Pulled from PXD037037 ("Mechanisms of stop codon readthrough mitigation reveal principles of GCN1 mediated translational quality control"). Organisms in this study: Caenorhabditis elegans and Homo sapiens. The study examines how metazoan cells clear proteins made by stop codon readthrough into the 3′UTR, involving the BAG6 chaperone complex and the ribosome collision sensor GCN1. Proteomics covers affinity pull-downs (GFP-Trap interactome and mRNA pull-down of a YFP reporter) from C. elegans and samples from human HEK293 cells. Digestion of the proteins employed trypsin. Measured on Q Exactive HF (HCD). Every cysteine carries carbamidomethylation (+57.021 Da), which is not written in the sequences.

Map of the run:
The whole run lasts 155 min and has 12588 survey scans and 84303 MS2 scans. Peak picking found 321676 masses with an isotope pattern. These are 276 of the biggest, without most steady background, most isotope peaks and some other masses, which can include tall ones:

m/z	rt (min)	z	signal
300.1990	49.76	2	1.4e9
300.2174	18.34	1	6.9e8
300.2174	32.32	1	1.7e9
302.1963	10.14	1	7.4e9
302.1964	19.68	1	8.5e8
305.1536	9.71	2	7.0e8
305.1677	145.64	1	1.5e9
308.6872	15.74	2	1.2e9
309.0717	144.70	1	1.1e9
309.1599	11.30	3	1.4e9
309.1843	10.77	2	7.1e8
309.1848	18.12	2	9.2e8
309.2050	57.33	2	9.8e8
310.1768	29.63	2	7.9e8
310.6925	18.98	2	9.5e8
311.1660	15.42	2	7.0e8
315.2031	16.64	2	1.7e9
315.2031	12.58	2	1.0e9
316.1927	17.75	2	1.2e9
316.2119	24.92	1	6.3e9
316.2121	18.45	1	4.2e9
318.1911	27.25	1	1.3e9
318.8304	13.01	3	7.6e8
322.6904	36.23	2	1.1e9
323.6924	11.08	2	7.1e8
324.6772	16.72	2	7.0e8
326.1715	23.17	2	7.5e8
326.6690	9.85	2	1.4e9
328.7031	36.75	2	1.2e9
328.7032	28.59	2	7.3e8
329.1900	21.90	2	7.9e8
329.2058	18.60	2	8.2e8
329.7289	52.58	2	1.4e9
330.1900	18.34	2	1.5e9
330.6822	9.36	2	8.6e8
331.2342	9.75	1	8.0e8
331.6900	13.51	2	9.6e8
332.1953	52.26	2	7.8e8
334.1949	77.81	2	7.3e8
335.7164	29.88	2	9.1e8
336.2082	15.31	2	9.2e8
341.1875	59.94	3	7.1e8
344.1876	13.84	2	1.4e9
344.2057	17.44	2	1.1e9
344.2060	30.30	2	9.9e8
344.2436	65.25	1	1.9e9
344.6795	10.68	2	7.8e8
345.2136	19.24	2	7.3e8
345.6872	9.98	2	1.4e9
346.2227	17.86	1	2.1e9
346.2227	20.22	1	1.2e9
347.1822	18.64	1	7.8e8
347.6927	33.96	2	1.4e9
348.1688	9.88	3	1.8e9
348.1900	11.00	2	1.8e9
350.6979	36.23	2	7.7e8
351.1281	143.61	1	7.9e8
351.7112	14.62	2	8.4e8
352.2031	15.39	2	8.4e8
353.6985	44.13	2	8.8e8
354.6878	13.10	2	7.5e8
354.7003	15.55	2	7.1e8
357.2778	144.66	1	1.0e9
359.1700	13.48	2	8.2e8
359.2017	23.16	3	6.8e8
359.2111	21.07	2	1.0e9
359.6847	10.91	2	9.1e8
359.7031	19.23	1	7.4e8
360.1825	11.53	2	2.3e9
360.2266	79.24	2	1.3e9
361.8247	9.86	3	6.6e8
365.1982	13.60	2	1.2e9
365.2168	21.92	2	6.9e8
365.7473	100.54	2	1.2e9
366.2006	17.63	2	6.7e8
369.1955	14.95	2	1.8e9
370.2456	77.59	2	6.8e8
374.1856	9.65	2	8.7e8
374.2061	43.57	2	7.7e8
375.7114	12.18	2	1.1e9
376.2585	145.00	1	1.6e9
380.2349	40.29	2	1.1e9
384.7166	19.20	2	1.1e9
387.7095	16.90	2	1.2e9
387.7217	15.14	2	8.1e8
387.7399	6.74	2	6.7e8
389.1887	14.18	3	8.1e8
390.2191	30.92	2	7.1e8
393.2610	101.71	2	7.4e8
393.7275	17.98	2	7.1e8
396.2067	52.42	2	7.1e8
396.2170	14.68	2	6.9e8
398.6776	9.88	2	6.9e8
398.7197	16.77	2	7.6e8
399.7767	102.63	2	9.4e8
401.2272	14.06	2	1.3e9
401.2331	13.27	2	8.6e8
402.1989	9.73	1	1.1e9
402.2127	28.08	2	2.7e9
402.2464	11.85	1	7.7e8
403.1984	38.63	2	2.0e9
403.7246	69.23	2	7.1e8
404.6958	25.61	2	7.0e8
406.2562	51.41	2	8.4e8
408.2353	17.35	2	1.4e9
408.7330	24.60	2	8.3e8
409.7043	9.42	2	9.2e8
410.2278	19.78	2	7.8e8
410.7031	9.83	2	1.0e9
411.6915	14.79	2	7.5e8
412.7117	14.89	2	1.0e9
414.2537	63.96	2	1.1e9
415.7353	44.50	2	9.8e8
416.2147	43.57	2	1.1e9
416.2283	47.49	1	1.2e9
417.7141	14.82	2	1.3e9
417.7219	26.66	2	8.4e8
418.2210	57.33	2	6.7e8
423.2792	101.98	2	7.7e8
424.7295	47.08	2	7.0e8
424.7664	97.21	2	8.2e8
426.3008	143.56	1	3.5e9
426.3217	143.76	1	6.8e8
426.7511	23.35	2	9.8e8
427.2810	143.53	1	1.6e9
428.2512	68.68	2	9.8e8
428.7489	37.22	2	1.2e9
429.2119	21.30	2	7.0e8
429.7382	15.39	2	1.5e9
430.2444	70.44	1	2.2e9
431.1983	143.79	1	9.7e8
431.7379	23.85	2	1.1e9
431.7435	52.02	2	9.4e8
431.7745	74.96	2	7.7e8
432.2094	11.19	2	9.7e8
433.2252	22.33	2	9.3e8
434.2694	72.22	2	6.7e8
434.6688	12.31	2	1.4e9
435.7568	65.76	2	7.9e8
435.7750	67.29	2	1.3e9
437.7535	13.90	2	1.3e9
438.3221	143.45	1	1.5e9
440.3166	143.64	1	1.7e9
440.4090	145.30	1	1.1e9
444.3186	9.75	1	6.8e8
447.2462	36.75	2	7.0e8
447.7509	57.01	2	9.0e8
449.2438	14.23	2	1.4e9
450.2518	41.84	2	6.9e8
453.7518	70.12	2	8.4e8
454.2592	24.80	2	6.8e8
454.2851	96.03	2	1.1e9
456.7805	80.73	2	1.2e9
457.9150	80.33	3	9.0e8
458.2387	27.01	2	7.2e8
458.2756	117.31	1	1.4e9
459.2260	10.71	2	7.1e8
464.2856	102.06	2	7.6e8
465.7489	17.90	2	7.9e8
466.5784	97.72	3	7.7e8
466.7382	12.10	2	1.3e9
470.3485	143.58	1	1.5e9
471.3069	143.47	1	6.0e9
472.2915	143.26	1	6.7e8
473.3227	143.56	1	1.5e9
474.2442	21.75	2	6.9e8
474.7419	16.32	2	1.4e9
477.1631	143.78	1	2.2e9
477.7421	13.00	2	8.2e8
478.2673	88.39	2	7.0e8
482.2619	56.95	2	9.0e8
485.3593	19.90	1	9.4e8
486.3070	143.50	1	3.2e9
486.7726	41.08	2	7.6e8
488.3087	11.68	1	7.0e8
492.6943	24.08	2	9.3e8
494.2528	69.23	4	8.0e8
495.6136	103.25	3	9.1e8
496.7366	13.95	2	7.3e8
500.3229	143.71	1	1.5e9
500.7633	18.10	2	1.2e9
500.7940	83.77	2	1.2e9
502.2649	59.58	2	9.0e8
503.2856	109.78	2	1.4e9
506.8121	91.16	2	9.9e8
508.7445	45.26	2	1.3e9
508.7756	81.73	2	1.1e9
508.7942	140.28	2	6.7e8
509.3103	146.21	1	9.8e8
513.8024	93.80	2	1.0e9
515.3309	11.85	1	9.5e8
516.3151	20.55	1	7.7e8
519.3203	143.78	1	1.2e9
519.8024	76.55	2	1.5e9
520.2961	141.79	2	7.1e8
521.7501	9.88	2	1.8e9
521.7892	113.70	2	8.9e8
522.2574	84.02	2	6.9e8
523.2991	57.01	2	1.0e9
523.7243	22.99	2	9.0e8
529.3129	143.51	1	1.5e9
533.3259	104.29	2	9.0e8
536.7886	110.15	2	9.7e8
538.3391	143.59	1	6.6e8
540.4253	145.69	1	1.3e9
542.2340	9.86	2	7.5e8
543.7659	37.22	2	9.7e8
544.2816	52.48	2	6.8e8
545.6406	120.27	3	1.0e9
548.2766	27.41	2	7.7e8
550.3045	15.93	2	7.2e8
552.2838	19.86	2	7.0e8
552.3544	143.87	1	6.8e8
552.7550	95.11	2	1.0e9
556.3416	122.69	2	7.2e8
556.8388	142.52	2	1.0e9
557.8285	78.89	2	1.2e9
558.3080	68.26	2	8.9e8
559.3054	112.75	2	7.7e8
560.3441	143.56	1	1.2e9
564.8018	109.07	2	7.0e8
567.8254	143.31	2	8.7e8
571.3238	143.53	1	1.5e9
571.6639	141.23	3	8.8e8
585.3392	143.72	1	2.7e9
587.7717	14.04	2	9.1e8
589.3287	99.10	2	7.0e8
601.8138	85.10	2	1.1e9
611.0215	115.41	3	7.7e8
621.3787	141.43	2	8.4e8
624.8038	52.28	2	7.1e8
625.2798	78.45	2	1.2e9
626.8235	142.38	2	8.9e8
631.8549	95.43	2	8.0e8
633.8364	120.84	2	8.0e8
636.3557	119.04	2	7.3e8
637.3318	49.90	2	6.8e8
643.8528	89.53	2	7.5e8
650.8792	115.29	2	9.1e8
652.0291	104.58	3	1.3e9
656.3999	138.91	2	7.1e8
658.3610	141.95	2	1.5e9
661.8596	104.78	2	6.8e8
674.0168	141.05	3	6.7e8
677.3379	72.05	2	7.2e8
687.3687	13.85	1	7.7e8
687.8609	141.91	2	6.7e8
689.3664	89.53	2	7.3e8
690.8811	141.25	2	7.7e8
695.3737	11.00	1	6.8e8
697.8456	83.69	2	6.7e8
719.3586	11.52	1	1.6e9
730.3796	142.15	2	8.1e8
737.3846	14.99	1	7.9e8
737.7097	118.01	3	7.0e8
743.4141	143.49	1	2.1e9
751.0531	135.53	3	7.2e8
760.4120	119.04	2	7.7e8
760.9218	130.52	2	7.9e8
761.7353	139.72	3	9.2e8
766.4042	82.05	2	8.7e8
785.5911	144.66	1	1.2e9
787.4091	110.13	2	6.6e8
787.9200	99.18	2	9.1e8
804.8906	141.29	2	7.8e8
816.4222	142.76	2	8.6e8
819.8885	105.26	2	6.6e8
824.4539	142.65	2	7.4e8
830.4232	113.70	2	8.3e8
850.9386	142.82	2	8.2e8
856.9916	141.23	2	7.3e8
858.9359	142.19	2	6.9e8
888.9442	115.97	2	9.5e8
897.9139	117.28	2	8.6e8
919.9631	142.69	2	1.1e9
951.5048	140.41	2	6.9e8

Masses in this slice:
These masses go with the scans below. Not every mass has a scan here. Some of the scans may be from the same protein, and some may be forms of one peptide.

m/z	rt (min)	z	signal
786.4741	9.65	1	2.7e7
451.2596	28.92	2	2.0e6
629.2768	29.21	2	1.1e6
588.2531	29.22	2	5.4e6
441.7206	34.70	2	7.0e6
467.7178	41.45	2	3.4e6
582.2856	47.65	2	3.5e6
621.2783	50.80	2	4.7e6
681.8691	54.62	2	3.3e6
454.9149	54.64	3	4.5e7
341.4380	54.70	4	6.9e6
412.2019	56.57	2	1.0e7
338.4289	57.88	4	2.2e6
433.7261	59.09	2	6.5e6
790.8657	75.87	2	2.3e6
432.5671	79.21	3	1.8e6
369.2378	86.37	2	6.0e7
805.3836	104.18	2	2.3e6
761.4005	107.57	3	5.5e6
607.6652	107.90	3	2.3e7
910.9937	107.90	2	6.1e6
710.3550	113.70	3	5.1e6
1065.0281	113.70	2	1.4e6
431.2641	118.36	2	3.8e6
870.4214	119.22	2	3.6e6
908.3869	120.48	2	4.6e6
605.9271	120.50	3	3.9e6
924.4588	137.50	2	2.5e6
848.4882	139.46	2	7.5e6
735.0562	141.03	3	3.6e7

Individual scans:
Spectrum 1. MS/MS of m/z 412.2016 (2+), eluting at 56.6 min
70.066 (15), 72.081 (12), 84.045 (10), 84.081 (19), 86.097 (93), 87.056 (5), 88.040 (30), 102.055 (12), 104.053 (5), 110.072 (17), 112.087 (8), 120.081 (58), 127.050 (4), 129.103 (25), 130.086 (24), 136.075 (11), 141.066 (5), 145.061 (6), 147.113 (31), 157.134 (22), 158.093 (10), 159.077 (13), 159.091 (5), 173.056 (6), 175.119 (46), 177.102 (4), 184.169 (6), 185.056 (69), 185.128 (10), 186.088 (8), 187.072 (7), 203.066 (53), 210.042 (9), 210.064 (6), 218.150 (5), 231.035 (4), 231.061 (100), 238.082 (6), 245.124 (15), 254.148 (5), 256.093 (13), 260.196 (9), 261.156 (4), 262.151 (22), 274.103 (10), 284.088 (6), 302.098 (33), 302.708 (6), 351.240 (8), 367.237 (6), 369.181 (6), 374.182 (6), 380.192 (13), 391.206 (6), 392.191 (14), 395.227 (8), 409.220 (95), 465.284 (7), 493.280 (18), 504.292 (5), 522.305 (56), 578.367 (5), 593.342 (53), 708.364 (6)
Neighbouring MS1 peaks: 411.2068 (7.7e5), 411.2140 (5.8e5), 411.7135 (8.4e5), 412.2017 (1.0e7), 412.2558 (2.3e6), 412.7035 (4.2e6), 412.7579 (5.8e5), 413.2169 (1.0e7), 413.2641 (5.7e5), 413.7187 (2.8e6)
Match: DDALFSR
P(correct): 98%
Close rivals: nothing close
Protein: NOmpA Homolog (Drosophila nompA: no mechanoreceptor potential A) (noah-1, Q8T3B7)
Fragment annotation:
y1	175.119
y2	262.151
y3	409.220
y4	522.305
y5	593.342
y6	708.364
b2	231.061
b3	302.098
y1-17	158.093
y2-17	245.124
y3-18	391.206
y3-17	392.191
y4-18	504.292
b3-18	284.088
a1	88.040
a2	203.066
a3	274.103
int AL-28	157.134
int DA-28	159.077
int AL	185.128
int DA	187.072
imm(L/I)	86.097
imm(R-17)	112.087
imm(F)	120.081

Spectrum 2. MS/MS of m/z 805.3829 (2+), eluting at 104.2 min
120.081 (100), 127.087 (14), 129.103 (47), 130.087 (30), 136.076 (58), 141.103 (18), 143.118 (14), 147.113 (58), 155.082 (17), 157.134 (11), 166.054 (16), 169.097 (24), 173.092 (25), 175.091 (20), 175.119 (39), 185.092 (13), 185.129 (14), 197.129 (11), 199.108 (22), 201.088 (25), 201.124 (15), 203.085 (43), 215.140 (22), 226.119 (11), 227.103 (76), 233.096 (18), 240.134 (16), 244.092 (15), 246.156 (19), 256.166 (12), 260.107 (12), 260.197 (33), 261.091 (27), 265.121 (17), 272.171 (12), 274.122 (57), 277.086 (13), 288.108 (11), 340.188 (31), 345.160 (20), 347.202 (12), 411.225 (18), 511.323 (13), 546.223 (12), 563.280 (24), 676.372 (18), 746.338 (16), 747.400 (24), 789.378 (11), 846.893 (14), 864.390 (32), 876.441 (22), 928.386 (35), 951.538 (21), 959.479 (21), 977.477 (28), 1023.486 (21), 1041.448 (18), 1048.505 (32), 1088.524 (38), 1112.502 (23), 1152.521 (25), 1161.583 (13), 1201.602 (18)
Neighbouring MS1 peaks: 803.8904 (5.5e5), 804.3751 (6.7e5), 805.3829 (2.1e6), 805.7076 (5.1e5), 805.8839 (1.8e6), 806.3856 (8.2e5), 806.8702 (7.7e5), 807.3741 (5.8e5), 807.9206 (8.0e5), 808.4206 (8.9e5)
Match: AMAALEM(ox)EALSETAR
P(correct): 99%
Close rivals: nothing close
Protein: SEC7 domain-containing protein (agef-1, G5EFH7)
Fragment annotation:
y1	175.119
y2	246.156
y3	347.202
y5	563.280
y7	747.400
y8	876.441
y9	1023.486
y10	1152.521
b2	203.085
b3	274.122
b4	345.160
y9-64	959.479
y10-64	1088.524
y11-64	1201.602
a2	175.091
int AAL	256.166

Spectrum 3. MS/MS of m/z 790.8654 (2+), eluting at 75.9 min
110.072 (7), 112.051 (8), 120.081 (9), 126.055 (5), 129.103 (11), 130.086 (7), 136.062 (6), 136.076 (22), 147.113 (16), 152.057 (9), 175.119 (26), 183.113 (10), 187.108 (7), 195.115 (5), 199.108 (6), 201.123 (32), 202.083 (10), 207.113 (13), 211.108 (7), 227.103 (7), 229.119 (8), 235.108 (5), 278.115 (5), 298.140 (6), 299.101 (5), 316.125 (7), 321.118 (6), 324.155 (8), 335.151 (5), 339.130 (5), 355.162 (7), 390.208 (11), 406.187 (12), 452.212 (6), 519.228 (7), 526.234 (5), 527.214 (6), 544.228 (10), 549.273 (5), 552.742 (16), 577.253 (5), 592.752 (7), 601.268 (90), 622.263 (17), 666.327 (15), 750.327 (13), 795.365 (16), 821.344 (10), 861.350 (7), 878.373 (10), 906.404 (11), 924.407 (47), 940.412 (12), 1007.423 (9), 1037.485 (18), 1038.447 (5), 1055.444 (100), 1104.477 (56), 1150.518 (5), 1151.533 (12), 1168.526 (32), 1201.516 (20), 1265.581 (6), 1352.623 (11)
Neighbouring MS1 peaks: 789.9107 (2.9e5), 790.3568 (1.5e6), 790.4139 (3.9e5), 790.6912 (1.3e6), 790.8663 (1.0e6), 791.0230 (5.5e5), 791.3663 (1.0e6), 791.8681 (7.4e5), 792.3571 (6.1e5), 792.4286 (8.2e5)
Match: EVSNNIEEFETNR
P(correct): 99%
Close rivals: nothing close
Protein: NOmpA Homolog (Drosophila nompA: no mechanoreceptor potential A) (noah-1, Q8T3B7)
Fragment annotation:
y1	175.119
y3	390.208
y5	666.327
y6	795.365
y7	924.407
y8	1037.485
y9	1151.533
y10	1265.581
y11	1352.623
b2	229.119
b5	544.228
y7-18	906.404
b2-18	211.108
b3-18	298.140
b5-18	526.234
b5-17	527.214
a2	201.123
int SNN	316.125
imm(F)	120.081
Probable co-eluting peptide: AYTGREFDDLPPEQQSEACR (3+, m/z 790.36): b2 235.108, y2 335.151, y3 406.187, y5 622.263, b8 940.412, y8 1007.423, b9 1055.444, y9 1104.477, b10 1168.526

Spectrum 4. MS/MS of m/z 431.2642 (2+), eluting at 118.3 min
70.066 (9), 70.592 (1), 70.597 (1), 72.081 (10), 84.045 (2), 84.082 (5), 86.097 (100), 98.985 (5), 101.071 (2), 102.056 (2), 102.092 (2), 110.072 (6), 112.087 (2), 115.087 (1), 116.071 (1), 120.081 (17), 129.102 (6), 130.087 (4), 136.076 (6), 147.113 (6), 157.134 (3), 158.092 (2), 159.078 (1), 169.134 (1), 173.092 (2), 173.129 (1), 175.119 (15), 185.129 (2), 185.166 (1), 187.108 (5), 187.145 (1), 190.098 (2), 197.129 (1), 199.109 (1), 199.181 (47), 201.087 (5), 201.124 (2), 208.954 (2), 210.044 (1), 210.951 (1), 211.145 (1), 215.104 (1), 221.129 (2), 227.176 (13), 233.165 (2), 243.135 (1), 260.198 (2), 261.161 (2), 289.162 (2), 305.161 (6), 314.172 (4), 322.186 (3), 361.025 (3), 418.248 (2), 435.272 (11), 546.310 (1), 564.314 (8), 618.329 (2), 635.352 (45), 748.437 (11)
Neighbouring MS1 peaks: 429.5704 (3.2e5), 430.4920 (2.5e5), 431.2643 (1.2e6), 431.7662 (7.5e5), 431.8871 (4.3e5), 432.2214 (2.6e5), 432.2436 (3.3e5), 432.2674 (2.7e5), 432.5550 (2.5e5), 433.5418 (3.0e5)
Match: LLAELFR
P(correct): 98%
Close rivals: nothing close
Protein: SEC7 domain-containing protein (agef-1, G5EFH7)
Fragment annotation:
y1	175.119
y2	322.186
y3	435.272
y4	564.314
y5	635.352
y6	748.437
b2	227.176
y1-17	158.092
y2-17	305.161
y3-17	418.248
y5-17	618.329
a2	199.181
int LA-28	157.134
int AE-28	173.092
int LA	185.129
int AE	201.087
int LF-28	233.165
int EL	243.135
int LF	261.161
int LAE	314.172
imm(E-18)	84.045
imm(L/I)	86.097
imm(E)	102.056
imm(R-17)	112.087
imm(F)	120.081

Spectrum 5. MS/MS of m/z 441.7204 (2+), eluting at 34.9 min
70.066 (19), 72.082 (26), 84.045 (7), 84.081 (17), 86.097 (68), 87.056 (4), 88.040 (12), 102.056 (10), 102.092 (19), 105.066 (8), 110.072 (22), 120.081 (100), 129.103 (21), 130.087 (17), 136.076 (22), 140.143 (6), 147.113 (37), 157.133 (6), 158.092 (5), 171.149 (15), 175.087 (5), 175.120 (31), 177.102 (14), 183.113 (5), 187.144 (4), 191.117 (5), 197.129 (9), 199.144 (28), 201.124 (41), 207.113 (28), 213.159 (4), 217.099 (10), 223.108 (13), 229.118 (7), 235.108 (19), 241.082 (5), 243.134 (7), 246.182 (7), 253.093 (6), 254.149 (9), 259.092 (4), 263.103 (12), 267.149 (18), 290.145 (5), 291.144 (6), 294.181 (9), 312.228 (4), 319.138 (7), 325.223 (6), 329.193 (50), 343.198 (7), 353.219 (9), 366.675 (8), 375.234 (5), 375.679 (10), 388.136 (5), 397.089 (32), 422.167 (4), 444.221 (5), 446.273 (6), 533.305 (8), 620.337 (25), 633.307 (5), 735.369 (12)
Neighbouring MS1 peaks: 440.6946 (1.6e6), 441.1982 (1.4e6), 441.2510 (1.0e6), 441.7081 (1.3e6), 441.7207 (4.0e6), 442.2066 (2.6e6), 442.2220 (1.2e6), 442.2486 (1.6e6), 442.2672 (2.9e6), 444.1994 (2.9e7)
Match: FDSSASIR
P(correct): 99%
Close rivals: nothing close
Protein: NOmpA Homolog (Drosophila nompA: no mechanoreceptor potential A) (noah-1, Q8T3B7)
Fragment annotation:
y1	175.120
y3	375.234
y4	446.273
y5	533.305
y6	620.337
y7	735.369
b2	263.103
y1-17	158.092
a2	235.108
imm(L/I)	86.097
imm(D)	88.040
imm(F)	120.081

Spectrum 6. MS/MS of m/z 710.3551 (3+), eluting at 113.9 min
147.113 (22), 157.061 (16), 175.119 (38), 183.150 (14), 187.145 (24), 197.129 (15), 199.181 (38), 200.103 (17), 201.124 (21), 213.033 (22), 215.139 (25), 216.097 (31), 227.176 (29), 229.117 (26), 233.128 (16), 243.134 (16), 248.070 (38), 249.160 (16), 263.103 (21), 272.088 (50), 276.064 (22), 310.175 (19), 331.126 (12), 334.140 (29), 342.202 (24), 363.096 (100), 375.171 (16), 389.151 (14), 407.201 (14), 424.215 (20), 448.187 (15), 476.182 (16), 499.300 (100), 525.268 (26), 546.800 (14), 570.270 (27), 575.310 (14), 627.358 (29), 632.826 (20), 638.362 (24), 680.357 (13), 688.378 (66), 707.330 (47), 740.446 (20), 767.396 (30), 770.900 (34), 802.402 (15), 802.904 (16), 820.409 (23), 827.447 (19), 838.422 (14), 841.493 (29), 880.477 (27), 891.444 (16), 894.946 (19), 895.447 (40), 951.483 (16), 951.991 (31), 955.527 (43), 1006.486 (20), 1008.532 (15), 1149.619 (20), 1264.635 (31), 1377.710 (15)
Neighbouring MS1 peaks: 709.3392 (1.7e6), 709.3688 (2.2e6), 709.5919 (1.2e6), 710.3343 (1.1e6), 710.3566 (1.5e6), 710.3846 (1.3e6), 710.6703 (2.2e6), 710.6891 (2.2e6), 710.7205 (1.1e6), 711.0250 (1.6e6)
Match: SCDLLYLDGHNTLQPQVR
P(correct): 99%
Close rivals: nothing close
Protein: NOmpA Homolog (Drosophila nompA: no mechanoreceptor potential A) (noah-1, Q8T3B7)
Fragment annotation:
y1	175.119
y4	499.300
y5	627.358
y6	740.446
y7	841.493
y8	955.527
y9^2+	546.800
y10	1149.619
y10^2+	575.310
y11	1264.635
y11^2+	632.826
y12	1377.710
y13^2+	770.900
y14^2+	827.447
b2	248.070
b3	363.096
b4	476.182
y12-18^2+	680.357
a4	448.187
int DLL	342.202
int CDL	389.151

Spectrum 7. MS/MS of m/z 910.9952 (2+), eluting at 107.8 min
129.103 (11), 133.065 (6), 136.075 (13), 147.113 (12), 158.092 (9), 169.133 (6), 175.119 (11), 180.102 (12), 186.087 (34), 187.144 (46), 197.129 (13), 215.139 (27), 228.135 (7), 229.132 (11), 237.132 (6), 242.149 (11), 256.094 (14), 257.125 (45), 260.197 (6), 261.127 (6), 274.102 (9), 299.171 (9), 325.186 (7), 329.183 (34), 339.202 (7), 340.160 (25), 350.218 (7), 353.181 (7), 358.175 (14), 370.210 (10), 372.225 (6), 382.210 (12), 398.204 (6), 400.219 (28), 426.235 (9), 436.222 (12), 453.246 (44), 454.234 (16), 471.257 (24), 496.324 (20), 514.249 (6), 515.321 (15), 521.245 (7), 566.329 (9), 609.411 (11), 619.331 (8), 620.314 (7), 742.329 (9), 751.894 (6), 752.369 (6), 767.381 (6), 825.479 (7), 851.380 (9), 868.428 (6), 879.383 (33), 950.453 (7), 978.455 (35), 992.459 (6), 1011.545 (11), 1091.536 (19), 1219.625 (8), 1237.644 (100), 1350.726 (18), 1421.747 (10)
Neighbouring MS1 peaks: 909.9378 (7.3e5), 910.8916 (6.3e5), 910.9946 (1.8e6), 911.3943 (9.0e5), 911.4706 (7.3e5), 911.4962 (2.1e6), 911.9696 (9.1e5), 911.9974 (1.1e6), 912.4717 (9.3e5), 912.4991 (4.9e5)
Match: TINAALPEGESELHVLK
P(correct): 99%
Close rivals: nothing close
Protein: NOmpA Homolog (Drosophila nompA: no mechanoreceptor potential A) (noah-1, Q8T3B7)
Fragment annotation:
y1	147.113
y2	260.197
y4	496.324
y5	609.411
y7	825.479
y9	1011.545
y11	1237.644
y11^2+	619.331
y12	1350.726
b2	215.139
b3	329.183
b4	400.219
b5	471.257
y1-18	129.103
y11-18	1219.625
b2-18	197.129
b4-18	382.210
b5-18	453.246
b5-17	454.234
b6-18	566.329
a2	187.144
a4	372.225
int NA-28	158.092
int NA	186.087
int IN	228.135
int GES-18	256.094
int NAA	257.125
int GES	274.102
int INA	299.171
int LHV	350.218
int INAA	370.210

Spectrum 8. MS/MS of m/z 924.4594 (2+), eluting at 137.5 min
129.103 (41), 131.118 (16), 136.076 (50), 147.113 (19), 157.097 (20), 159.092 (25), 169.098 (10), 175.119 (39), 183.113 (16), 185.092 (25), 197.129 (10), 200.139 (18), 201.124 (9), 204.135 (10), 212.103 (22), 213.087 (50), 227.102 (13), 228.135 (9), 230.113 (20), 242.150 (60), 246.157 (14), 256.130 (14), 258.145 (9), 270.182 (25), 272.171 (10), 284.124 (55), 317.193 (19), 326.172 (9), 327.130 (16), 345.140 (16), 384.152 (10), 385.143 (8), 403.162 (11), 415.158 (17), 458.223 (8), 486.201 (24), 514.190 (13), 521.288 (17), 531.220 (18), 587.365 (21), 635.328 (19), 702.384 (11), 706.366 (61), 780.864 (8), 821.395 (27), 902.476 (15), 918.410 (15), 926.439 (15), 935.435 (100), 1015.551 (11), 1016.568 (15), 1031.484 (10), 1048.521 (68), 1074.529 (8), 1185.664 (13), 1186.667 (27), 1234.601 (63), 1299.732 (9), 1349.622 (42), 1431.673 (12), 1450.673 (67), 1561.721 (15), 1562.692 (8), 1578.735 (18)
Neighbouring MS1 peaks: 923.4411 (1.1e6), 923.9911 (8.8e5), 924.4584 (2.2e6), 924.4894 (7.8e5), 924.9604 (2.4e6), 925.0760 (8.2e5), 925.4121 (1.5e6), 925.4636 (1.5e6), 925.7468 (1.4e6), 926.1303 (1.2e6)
Match: GVIQTDWINDANGFAAR
P(correct): 99%
Close rivals: nothing close
Protein: Mannosyl-oligosaccharide glucosidase (mogs-1, Q19426)
Fragment annotation:
y1	175.119
y2	246.157
y3	317.193
y5	521.288
y6	635.328
y7	706.366
y8	821.395
y9	935.435
y10	1048.521
y11	1234.601
y12	1349.622
y13	1450.673
y14	1578.735
b2	157.097
b3	270.182
y9-17	918.410
y10-17	1031.484
y14-17	1561.721
y14-18^2+	780.864
a2	129.103
int IN-28	200.139
int QT-18	212.103
int IN	228.135
int QT	230.113
int IQ	242.150
int QTD-18	327.130
int QTD	345.140
int TDW	403.162
int NDAN	415.158
int IQTD	458.223
int QTDW	531.220
imm(W)	159.092

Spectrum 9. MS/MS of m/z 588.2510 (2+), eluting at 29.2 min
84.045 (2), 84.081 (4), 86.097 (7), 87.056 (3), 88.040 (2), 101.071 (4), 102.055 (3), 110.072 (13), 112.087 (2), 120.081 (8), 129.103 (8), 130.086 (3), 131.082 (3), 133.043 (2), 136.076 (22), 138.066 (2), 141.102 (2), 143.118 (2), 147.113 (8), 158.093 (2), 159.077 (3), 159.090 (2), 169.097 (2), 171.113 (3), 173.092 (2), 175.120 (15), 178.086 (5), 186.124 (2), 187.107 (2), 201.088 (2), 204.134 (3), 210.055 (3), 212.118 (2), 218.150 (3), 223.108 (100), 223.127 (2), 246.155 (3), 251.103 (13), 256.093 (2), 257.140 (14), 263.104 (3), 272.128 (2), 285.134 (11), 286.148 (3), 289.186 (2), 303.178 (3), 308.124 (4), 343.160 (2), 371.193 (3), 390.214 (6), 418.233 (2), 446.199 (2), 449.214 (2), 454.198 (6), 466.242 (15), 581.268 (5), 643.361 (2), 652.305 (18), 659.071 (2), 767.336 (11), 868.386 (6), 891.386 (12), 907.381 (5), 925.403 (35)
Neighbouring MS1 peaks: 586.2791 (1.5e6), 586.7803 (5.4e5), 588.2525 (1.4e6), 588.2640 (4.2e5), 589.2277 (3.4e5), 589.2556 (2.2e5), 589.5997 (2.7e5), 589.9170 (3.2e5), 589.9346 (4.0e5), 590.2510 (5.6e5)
Match: SYGTDADYQR
P(correct): 99%
Close rivals: nothing close
Protein: Mannosyl-oligosaccharide glucosidase (mogs-1, Q19426)
Fragment annotation:
y1	175.120
y2	303.178
y3	466.242
y4	581.268
y5	652.305
y6	767.336
y7	868.386
y8	925.403
b2	251.103
b3	308.124
y1-17	158.093
y2-17	286.148
y3-17	449.214
y8-18^2+	454.198
a2	223.108
int GT-28	131.082
int GT	159.077
imm(Q-17)	84.045
imm(D)	88.040
imm(Q)	101.071
imm(R-17)	112.087
imm(Y)	136.076

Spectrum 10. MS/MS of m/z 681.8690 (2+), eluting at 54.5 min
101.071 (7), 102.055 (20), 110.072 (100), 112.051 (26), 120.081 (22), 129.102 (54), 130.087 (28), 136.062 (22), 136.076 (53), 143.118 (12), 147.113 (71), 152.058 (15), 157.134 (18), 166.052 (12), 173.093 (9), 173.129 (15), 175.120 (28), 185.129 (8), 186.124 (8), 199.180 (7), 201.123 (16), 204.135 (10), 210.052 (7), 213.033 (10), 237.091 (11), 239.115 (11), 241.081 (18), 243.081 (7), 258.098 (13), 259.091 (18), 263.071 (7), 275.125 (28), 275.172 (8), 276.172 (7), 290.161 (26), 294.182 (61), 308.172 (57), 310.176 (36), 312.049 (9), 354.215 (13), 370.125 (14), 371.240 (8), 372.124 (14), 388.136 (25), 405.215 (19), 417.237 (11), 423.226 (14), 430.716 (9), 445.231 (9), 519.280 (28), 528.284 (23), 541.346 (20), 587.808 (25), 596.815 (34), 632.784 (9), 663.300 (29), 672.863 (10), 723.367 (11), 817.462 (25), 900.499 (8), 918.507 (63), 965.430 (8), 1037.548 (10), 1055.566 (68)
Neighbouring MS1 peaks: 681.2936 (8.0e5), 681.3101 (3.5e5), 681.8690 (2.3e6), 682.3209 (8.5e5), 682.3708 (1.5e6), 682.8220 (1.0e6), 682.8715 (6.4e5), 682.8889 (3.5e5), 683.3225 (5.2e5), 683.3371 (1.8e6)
Match: AVHHTFEGLPVR
P(correct): 99%
Close rivals: nothing close
Protein: Uncharacterized protein (CELE_T09B4.5, O02155)
Fragment annotation:
y1	175.120
y3	371.240
y5	541.346
y7	817.462
y8	918.507
y9	1055.566
y9^2+	528.284
y10^2+	596.815
b3	308.172
b4	445.231
y3-17	354.215
y8-18	900.499
y9-18	1037.548
y9-18^2+	519.280
y10-18^2+	587.808
b3-18	290.161
a2	143.118
a4	417.237
precursor-18^2+	672.863
int HT	239.115
int HH	275.125
imm(E)	102.055
imm(H)	110.072
imm(F)	120.081

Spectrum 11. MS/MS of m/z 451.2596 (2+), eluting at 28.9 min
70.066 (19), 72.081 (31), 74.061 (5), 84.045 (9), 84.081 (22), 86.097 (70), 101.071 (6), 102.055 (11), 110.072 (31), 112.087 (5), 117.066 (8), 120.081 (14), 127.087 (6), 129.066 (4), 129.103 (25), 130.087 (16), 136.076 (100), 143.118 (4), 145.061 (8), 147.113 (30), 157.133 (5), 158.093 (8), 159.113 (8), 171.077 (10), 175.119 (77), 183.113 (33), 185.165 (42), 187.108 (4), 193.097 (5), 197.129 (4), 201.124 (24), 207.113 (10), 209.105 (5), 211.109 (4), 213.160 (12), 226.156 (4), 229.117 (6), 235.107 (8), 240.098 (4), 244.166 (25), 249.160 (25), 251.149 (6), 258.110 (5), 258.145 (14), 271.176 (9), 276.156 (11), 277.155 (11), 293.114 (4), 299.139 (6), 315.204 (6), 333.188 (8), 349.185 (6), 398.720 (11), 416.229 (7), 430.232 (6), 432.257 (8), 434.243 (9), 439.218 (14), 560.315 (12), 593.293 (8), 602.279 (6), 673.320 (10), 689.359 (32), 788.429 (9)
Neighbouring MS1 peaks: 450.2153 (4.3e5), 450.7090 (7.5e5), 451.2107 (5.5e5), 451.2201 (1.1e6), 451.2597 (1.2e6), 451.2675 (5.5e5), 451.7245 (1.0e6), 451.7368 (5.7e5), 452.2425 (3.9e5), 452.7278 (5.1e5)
Match: IVEQVSAR
P(correct): 95%
Close rivals: nothing close
Protein: Uncharacterized protein F44E2.3 (F44E2.3, P34433)
Fragment annotation:
y1	175.119
y3	333.188
y4	432.257
y5	560.315
y6	689.359
y7	788.429
b2	213.160
y1-17	158.093
a2	185.165
int VSA	258.145
imm(V)	72.081
imm(E-18)	84.045
imm(L/I)	86.097
imm(Q)	101.071
imm(E)	102.055
imm(R-17)	112.087

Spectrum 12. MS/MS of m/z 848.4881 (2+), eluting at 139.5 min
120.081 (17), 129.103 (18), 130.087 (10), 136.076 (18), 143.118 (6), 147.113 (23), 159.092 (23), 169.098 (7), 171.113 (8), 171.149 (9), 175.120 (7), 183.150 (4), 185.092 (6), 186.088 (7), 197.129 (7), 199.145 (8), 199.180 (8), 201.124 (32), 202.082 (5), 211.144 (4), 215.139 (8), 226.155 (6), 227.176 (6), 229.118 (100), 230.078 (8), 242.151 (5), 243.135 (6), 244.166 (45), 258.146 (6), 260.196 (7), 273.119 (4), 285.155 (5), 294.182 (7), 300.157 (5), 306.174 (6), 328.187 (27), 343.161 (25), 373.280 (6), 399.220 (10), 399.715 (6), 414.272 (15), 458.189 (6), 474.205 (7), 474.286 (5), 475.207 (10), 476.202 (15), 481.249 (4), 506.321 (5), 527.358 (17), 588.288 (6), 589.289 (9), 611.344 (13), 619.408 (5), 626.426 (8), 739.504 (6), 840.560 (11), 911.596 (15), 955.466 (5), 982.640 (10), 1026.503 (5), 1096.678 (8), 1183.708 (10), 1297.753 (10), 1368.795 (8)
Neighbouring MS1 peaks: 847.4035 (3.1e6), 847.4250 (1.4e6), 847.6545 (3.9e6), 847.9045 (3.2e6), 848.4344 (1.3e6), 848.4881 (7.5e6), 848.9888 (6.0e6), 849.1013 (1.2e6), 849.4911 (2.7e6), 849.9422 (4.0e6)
Match: VEVANSNAATLVLGLPK
P(correct): 99%
Close rivals: nothing close
Protein: NOmpA Homolog (Drosophila nompA: no mechanoreceptor potential A) (noah-1, Q8T3B7)
Fragment annotation:
y1	147.113
y2	244.166
y4	414.272
y5	527.358
y6	626.426
y7	739.504
y8	840.560
y9	911.596
y10	982.640
y11	1096.678
y12	1183.708
y13	1297.753
y14	1368.795
b2	229.118
b3	328.187
b4	399.220
y1-18	129.103
y1-17	130.087
y2-18	226.155
a2	201.124
int VA-28	143.118
int VA	171.113
int LP-28	183.150
int AN	186.088
int TL-18	197.129
int NS	202.082
int LP	211.144
int TL	215.139
int ANS	273.119
int VAN	285.155
int EVA	300.157

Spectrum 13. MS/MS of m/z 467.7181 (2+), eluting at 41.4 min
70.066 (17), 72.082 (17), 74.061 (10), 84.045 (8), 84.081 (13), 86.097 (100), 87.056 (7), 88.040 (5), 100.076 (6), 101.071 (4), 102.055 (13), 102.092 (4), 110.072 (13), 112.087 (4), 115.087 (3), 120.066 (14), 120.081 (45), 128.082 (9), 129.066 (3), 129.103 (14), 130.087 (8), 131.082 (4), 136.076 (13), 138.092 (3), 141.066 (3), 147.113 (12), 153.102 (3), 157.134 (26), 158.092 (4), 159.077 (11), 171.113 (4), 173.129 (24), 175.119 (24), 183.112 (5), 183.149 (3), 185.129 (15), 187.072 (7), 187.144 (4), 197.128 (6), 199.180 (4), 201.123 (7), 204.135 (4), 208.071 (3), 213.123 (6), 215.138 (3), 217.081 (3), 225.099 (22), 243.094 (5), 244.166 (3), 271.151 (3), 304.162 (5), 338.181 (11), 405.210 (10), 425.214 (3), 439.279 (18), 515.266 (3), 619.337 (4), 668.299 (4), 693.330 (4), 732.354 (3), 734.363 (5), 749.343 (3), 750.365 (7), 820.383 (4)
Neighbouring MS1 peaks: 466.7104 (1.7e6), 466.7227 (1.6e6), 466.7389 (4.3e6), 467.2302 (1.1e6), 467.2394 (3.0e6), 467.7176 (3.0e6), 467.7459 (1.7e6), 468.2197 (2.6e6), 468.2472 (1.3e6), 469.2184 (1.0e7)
Match: SHISENFT
P(correct): 95%
Close rivals: nothing close
Protein: SEC7 domain-containing protein (agef-1, G5EFH7)
Fragment annotation:
y1	120.066
b2	225.099
b3	338.181
b4	425.214
b6	668.299
y1-18	102.055
imm(T)	74.061
imm(E-18)	84.045
imm(L/I)	86.097
imm(N)	87.056
imm(H)	110.072
imm(F)	120.081

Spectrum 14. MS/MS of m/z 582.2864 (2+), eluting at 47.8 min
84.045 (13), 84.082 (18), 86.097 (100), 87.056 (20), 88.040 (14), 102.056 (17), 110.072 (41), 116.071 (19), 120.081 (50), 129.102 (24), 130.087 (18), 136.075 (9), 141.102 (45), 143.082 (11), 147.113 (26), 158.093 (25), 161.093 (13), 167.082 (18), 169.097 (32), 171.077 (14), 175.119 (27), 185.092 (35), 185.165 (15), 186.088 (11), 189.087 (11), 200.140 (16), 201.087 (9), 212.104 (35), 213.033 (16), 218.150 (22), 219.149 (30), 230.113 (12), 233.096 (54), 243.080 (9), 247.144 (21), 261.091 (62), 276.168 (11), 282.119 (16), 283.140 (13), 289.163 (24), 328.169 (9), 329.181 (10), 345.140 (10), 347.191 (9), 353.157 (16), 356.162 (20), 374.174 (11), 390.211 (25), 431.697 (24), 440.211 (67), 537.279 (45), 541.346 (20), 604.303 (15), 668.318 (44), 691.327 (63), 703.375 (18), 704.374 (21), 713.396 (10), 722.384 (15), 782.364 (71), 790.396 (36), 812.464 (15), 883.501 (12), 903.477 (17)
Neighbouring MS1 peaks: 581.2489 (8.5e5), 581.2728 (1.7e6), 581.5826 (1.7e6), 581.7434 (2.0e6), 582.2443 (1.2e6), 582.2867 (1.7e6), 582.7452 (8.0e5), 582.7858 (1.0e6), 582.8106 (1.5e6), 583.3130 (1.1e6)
Match: EMIVGSEAEAK
P(correct): 99%
Close rivals: nothing close
Protein: Mannosyl-oligosaccharide glucosidase (mogs-1, Q19426)
Fragment annotation:
y1	147.113
y2	218.150
y3	347.191
y7	691.327
y8	790.396
y9	903.477
b2	261.091
b3	374.174
y1-18	129.102
y1-17	130.087
y2-18	200.140
y3-18	329.181
b2-18	243.080
b3-18	356.162
a1	102.056
a2	233.096
int GSEA	345.140
imm(E-18)	84.045
imm(K-17)	84.082
imm(L/I)	86.097
Probable co-eluting peptide: SGHAVGDIPGVR (2+, m/z 582.81): y1 175.119, b3 282.119, b4 353.157, y5 541.346, y7 713.396, y8 812.464, y9 883.501

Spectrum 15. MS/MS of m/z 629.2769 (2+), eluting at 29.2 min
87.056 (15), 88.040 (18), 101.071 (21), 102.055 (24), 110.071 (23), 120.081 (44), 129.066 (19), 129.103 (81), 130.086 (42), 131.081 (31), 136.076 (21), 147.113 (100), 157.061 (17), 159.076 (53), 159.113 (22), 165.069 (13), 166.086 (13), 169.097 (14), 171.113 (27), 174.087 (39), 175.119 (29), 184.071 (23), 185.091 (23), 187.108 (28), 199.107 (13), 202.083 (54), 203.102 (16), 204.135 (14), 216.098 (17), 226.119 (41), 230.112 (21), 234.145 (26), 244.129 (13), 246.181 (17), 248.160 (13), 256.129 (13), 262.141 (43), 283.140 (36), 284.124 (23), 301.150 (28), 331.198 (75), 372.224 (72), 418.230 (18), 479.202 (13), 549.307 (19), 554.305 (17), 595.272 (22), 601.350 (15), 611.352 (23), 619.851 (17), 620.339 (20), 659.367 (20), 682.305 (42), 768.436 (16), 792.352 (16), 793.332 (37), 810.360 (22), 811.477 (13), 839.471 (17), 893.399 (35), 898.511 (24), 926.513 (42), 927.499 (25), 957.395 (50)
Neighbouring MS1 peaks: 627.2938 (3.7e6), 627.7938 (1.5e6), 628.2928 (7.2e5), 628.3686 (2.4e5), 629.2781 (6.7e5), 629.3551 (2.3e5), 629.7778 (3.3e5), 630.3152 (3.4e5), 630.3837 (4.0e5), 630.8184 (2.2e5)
Match: NSVM(ox)QSGFEDK
P(correct): 99%
Close rivals: nothing close
Protein: AMP deaminase (ampd-1, A0A2C9C377)
Fragment annotation:
y1	147.113
y2	262.141
y5	595.272
y6	682.305
y7	810.360
y8	957.395
y8^2+	479.202
b2	202.083
b3	301.150
y1-18	129.103
y1-17	130.086
y2-18	244.129
y7-18	792.352
y7-17	793.332
y8-64	893.399
b2-18	184.071
b3-18	283.140
b3-17	284.124
a1	87.056
a2	174.087
imm(D)	88.040
imm(Q)	101.071
imm(E)	102.055
imm(F)	120.081

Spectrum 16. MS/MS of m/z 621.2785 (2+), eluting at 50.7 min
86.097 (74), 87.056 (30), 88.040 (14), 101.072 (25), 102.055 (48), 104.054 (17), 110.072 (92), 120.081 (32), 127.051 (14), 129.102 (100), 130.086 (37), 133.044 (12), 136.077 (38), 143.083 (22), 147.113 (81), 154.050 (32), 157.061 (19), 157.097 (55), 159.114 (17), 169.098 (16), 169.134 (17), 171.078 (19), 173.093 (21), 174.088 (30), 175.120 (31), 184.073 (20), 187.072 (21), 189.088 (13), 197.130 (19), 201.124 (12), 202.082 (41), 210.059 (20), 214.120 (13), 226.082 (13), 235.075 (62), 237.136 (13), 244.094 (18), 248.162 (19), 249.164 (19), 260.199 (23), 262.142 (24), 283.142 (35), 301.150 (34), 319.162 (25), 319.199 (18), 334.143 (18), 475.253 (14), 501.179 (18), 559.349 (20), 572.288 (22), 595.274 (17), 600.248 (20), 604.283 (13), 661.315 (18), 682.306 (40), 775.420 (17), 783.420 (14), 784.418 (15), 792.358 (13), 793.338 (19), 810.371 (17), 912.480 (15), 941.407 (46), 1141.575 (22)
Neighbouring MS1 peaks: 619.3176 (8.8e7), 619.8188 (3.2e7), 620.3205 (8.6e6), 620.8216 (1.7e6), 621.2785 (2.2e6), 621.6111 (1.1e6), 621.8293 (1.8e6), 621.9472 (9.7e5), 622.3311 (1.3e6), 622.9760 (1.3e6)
Compared with scan 15, the neutral mass is about 16.00 Da lighter. The peaks in common include scan 15's b2, b3, y1, y2, y5, y6 and y7. Shifted by that mass: scan 15's y8 to 941.407.
Match: NSVMQSGFEDK
P(correct): 99%
Close rivals: nothing close
Protein: AMP deaminase (ampd-1, A0A2C9C377)
Fragment annotation:
y1	147.113
y2	262.142
y5	595.274
y6	682.306
y7	810.371
y8	941.407
b2	202.082
b3	301.150
y1-18	129.102
y1-17	130.086
y7-18	792.358
y7-17	793.338
b2-18	184.073
b3-18	283.142
a1	87.056
a2	174.088
int GFE	334.143
imm(D)	88.040
imm(Q)	101.072
imm(E)	102.055
imm(M)	104.054
imm(F)	120.081

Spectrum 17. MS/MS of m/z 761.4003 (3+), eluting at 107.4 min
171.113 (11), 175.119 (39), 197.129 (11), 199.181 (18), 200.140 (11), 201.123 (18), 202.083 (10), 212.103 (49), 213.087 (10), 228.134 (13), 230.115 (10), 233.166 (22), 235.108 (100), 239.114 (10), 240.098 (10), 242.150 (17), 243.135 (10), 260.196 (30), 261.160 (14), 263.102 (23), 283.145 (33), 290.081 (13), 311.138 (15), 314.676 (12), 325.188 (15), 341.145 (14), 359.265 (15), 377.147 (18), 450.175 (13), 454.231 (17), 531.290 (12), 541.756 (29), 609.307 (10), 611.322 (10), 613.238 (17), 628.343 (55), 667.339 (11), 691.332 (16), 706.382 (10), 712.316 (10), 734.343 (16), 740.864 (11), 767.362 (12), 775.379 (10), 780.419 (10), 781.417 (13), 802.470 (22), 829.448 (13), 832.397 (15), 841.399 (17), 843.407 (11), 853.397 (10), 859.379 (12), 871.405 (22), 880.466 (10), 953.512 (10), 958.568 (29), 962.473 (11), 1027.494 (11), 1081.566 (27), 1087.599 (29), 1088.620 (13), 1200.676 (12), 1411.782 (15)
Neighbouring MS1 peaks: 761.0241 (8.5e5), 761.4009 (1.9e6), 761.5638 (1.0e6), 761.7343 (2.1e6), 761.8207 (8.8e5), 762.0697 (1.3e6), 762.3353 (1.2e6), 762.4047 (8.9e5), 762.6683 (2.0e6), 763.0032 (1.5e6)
Match: no confident match

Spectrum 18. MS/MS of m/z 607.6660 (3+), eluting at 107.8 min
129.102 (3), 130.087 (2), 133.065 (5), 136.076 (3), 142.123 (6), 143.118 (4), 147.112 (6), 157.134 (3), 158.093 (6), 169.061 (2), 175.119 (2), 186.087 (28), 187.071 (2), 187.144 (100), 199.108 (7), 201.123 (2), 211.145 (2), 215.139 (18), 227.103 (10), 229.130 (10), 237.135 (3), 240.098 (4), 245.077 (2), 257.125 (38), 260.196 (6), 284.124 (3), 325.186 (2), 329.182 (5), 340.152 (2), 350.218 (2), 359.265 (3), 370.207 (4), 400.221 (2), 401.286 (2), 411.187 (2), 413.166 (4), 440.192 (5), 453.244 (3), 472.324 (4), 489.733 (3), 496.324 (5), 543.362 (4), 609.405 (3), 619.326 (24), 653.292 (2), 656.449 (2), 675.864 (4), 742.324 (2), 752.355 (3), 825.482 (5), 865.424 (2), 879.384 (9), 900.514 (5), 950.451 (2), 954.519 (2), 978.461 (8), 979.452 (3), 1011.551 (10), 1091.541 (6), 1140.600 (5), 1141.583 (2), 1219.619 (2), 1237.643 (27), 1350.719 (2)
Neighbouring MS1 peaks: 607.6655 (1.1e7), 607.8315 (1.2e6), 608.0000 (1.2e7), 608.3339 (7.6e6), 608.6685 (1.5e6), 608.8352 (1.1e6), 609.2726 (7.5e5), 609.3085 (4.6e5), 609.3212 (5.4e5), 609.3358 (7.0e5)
Same neutral mass as scan 7, in a different charge state and at about the same time. The peaks in common include that scan's y2, y4, y5, y7, y9, y11, y11^2+ and y12.
Match: TINAALPEGESELHVLK
P(correct): 99%
Close rivals: nothing close
Protein: NOmpA Homolog (Drosophila nompA: no mechanoreceptor potential A) (noah-1, Q8T3B7)
Fragment annotation:
y1	147.112
y2	260.196
y3	359.265
y4	496.324
y5	609.405
y7	825.482
y8	954.519
y9	1011.551
y10	1140.600
y11	1237.643
y11^2+	619.326
y12	1350.719
y12^2+	675.864
b2	215.139
b3	329.182
b4	400.221
y1-18	129.102
y1-17	130.087
y11-18	1219.619
b5-18	453.244
a2	187.144
int NA-28	158.093
int EG-18	169.061
int NA	186.087
int EG	187.071
int PE-28	199.108
int LP	211.145
int PE	227.103
int HV	237.135
int NAA	257.125
int PEG	284.124
int LHV	350.218
int INAA	370.207
int PEGE	413.166

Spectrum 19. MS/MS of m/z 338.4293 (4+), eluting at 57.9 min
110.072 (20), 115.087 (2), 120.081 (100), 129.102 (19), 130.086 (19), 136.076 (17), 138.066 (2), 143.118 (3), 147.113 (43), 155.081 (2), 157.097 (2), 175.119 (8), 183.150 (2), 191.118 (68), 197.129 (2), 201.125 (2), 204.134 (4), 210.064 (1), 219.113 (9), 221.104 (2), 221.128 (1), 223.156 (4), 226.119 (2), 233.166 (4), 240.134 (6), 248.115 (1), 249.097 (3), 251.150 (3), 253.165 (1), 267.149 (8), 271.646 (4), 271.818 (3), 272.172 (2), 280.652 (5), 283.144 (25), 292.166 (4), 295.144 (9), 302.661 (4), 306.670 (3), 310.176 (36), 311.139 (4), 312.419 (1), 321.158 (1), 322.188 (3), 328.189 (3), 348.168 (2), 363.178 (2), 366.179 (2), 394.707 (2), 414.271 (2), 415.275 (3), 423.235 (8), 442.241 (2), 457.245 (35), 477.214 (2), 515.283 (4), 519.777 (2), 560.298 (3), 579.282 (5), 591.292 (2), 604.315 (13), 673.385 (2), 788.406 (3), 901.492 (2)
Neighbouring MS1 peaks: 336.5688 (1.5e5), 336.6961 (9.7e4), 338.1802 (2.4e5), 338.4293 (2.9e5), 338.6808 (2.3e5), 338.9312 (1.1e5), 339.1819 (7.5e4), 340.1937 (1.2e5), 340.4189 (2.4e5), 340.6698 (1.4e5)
Match: SPQHIDLHTFR
P(correct): 99%
Close rivals: nothing close
Protein: AMP deaminase (ampd-1, A0A2C9C377)
Fragment annotation:
y1	175.119
y2	322.188
y3	423.235
y4	560.298
y4^2+	280.652
y5	673.385
y6	788.406
y6^2+	394.707
y7	901.492
y8^2+	519.777
y4-18^2+	271.646
y5-18^2+	328.189
y7-18^2+	442.241
b3-18	295.144
a2	157.097
int PQH	363.178
int HID	366.179
int PQHID	591.292
imm(H)	110.072
imm(F)	120.081

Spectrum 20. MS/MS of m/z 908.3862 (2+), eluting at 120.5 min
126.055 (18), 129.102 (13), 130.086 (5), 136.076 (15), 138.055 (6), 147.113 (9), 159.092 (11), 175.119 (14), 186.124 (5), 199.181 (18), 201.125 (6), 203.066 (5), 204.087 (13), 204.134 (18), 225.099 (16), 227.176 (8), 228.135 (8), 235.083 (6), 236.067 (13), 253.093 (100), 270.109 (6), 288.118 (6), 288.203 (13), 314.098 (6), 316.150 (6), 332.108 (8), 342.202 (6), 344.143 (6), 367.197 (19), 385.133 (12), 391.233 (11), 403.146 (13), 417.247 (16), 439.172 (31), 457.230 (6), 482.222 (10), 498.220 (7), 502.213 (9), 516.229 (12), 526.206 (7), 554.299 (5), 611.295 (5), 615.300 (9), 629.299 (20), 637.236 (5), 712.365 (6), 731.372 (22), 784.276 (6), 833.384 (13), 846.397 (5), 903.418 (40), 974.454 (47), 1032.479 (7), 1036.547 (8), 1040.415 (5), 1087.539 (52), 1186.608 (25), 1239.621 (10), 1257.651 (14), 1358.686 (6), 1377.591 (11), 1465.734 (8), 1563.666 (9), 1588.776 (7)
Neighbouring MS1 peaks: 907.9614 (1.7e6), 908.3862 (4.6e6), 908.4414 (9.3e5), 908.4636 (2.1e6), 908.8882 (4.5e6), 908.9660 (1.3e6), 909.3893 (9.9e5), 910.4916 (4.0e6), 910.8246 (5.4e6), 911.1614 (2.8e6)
Match: DHWSEEAQGFFDYGK
P(correct): 99%
Close rivals: nothing close
Protein: Mannosyl-oligosaccharide glucosidase (mogs-1, Q19426)
Fragment annotation:
y1	147.113
y2	204.134
y3	367.197
y4	482.222
y5	629.299
y7	833.384
y9	1032.479
y12	1377.591
y13	1563.666
b2	253.093
b3	439.172
b4	526.206
b9	1040.415
y1-18	129.102
y1-17	130.086
y2-18	186.124
b2-18	235.083
b5-18	637.236
a2	225.099
imm(Y)	136.076
imm(W)	159.092

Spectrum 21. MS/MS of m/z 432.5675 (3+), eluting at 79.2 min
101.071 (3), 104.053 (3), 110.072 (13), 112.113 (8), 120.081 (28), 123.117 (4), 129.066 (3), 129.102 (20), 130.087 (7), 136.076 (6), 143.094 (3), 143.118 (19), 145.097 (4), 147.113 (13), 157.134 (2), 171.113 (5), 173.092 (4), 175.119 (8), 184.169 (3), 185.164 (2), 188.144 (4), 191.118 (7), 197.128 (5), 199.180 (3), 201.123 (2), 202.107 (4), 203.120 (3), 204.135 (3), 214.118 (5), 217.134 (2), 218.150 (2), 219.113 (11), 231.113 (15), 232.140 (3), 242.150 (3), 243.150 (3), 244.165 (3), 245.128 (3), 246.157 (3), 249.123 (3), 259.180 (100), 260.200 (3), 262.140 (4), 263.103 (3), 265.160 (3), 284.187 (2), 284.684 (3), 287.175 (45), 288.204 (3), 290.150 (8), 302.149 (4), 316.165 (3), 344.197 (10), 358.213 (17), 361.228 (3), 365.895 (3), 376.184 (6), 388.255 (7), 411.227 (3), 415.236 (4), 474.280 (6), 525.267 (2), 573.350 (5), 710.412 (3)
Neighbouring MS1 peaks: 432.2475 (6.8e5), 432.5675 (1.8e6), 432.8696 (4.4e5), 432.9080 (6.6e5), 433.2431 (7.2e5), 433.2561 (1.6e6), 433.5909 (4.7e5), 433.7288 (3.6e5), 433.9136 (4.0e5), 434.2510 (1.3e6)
Match: GLTADQHVWLR
P(correct): 99%
Close rivals: nothing close
Protein: SEC7 domain-containing protein (agef-1, G5EFH7)
Fragment annotation:
y1	175.119
y2	288.204
y3	474.280
y4	573.350
y4^2+	287.175
y5	710.412
b2	171.113
y6-17^2+	411.227
a2	143.118
a3	244.165
imm(Q)	101.071
imm(H)	110.072

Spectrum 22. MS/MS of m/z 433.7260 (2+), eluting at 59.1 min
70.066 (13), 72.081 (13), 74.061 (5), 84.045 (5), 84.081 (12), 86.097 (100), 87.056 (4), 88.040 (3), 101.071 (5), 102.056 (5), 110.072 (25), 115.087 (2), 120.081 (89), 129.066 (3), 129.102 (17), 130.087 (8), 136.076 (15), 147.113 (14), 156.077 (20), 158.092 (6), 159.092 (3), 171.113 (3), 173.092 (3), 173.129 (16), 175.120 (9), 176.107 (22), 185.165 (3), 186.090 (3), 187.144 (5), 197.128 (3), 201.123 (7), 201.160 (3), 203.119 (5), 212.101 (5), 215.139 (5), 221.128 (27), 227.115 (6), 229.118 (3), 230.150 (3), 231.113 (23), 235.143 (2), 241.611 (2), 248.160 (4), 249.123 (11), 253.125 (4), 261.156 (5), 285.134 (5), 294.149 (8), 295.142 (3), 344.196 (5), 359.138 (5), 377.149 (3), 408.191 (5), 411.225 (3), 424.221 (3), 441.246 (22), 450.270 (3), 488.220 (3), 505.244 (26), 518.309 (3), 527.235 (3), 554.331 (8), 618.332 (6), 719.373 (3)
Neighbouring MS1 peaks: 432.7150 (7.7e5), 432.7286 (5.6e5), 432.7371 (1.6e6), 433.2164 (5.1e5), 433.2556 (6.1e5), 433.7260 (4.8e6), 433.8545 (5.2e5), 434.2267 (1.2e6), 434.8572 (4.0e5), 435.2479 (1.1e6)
Match: FTLPNM(ox)K
P(correct): 99%
Close rivals: nothing close
Protein: Thioredoxin-related transmembrane protein 2 homolog (C35D10.10, Q18484)
Fragment annotation:
y1	147.113
y2	294.149
y3	408.191
y4	505.244
y4^2+	253.125
y5	618.332
y6	719.373
b2	249.123
y1-18	129.102
y1-17	130.087
y2-64	230.150
y4-17	488.220
y5-64	554.331
b2-18	231.113
b3-18	344.196
b4-18	441.246
a2	221.128
int TL-28	187.144
int TL-18	197.128
int PN	212.101
int TL	215.139
int PNM(ox)	359.138
imm(P)	70.066
imm(T)	74.061
imm(K-17)	84.081
imm(L/I)	86.097
imm(N)	87.056
imm(F)	120.081

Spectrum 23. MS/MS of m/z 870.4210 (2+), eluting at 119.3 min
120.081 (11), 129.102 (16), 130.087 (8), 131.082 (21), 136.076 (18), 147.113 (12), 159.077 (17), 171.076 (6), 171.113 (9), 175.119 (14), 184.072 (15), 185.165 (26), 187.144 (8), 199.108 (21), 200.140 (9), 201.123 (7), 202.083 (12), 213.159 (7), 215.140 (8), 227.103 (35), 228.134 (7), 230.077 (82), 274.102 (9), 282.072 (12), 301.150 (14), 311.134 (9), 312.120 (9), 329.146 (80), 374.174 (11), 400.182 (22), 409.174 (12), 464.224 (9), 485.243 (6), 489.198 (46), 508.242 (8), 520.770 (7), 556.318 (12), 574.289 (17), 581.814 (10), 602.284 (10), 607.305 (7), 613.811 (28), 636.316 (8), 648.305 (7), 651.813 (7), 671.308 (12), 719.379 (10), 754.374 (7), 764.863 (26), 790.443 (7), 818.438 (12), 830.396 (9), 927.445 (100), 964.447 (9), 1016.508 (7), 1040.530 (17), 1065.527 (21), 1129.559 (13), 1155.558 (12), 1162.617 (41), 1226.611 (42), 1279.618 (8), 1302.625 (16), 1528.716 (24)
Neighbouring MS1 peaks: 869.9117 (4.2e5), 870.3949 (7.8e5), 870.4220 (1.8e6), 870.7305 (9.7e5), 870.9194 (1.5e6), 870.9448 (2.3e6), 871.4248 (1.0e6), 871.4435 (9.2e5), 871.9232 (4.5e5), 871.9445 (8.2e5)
Match: NDVANPPTLFYVM(ox)DK
P(correct): 99%
Close rivals: nothing close
Protein: Mannosyl-oligosaccharide glucosidase (mogs-1, Q19426)
Fragment annotation:
y1	147.113
y3	409.174
y4	508.242
y5	671.308
y9	1129.559
y10	1226.611
y10^2+	613.811
b2	230.077
b3	329.146
b4	400.182
y1-18	129.102
y1-17	130.087
y5-64	607.305
y6-64	754.374
y10-64	1162.617
y10-64^2+	581.814
b3-18	311.134
b3-17	312.120
a2	202.083
a3	301.150
int PPTLFY	719.379
imm(F)	120.081
imm(Y)	136.076
Probable co-eluting peptide: VIPEFDLPGHTSSWR (2+, m/z 870.94): y1 175.119, b2 213.159, y8 927.445, y9 1040.530, y10 1155.558, y11 1302.625, y13 1528.716

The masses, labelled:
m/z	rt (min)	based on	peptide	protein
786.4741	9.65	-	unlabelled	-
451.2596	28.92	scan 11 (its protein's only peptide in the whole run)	IVEQVSAR	F44E2.3 (rests on one peptide)
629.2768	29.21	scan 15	NSVM(ox)QSGFEDK	ampd-1
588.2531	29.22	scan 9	SYGTDADYQR	mogs-1
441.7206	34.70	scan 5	FDSSASIR	noah-1
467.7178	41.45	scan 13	SHISENFT	agef-1
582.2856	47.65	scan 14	EMIVGSEAEAK	mogs-1
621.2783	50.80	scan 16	NSVMQSGFEDK	ampd-1
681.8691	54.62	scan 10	AVHHTFEGLPVR	Uncharacterized protein (O02155)
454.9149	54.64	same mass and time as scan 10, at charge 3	AVHHTFEGLPVR	Uncharacterized protein (O02155)
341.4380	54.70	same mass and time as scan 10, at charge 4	AVHHTFEGLPVR	Uncharacterized protein (O02155)
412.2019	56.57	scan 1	DDALFSR	noah-1
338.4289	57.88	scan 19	SPQHIDLHTFR	ampd-1
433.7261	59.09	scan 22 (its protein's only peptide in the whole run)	FTLPNM(ox)K	C35D10.10 (rests on one peptide)
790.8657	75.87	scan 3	EVSNNIEEFETNR	noah-1
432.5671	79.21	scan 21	GLTADQHVWLR	agef-1
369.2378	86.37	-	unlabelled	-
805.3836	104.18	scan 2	AMAALEM(ox)EALSETAR	agef-1
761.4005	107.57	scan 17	unlabelled	-
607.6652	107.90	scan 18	TINAALPEGESELHVLK	noah-1
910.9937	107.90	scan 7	TINAALPEGESELHVLK	noah-1
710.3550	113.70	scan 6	SCDLLYLDGHNTLQPQVR	noah-1
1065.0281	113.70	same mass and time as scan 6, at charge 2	SCDLLYLDGHNTLQPQVR	noah-1
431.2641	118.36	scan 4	LLAELFR	agef-1
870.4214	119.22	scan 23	NDVANPPTLFYVM(ox)DK	mogs-1
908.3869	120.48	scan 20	DHWSEEAQGFFDYGK	mogs-1
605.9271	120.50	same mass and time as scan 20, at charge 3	DHWSEEAQGFFDYGK	mogs-1
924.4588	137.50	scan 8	GVIQTDWINDANGFAAR	mogs-1
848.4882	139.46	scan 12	VEVANSNAATLVLGLPK	noah-1
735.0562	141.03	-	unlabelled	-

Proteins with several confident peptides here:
- Scans 1, 3, 5, 6, 7, 12 and 18: 6 peptides of NOmpA Homolog (Drosophila nompA: no mechanoreceptor potential A) (noah-1, Q8T3B7). These scans cover residues 398-414, 447-464, 490-496, 670-686, 909-916 and 949-961 of its 1052 residues.
- Scans 2, 4, 13 and 21: 4 peptides of SEC7 domain-containing protein (agef-1, G5EFH7). These scans cover residues 726-740, 1176-1186, 1558-1564 and 1587-1594 of its 1594 residues.
- Scans 8, 9, 14, 20 and 23: 5 peptides of Mannosyl-oligosaccharide glucosidase (mogs-1, Q19426). These scans cover residues 160-176, 436-446, 456-470, 568-577 and 594-608 of its 796 residues.
- Scans 15, 16 and 19: 2 peptides of AMP deaminase (ampd-1, A0A2C9C377). These scans cover residues 279-289 and 885-895 of its 948 residues.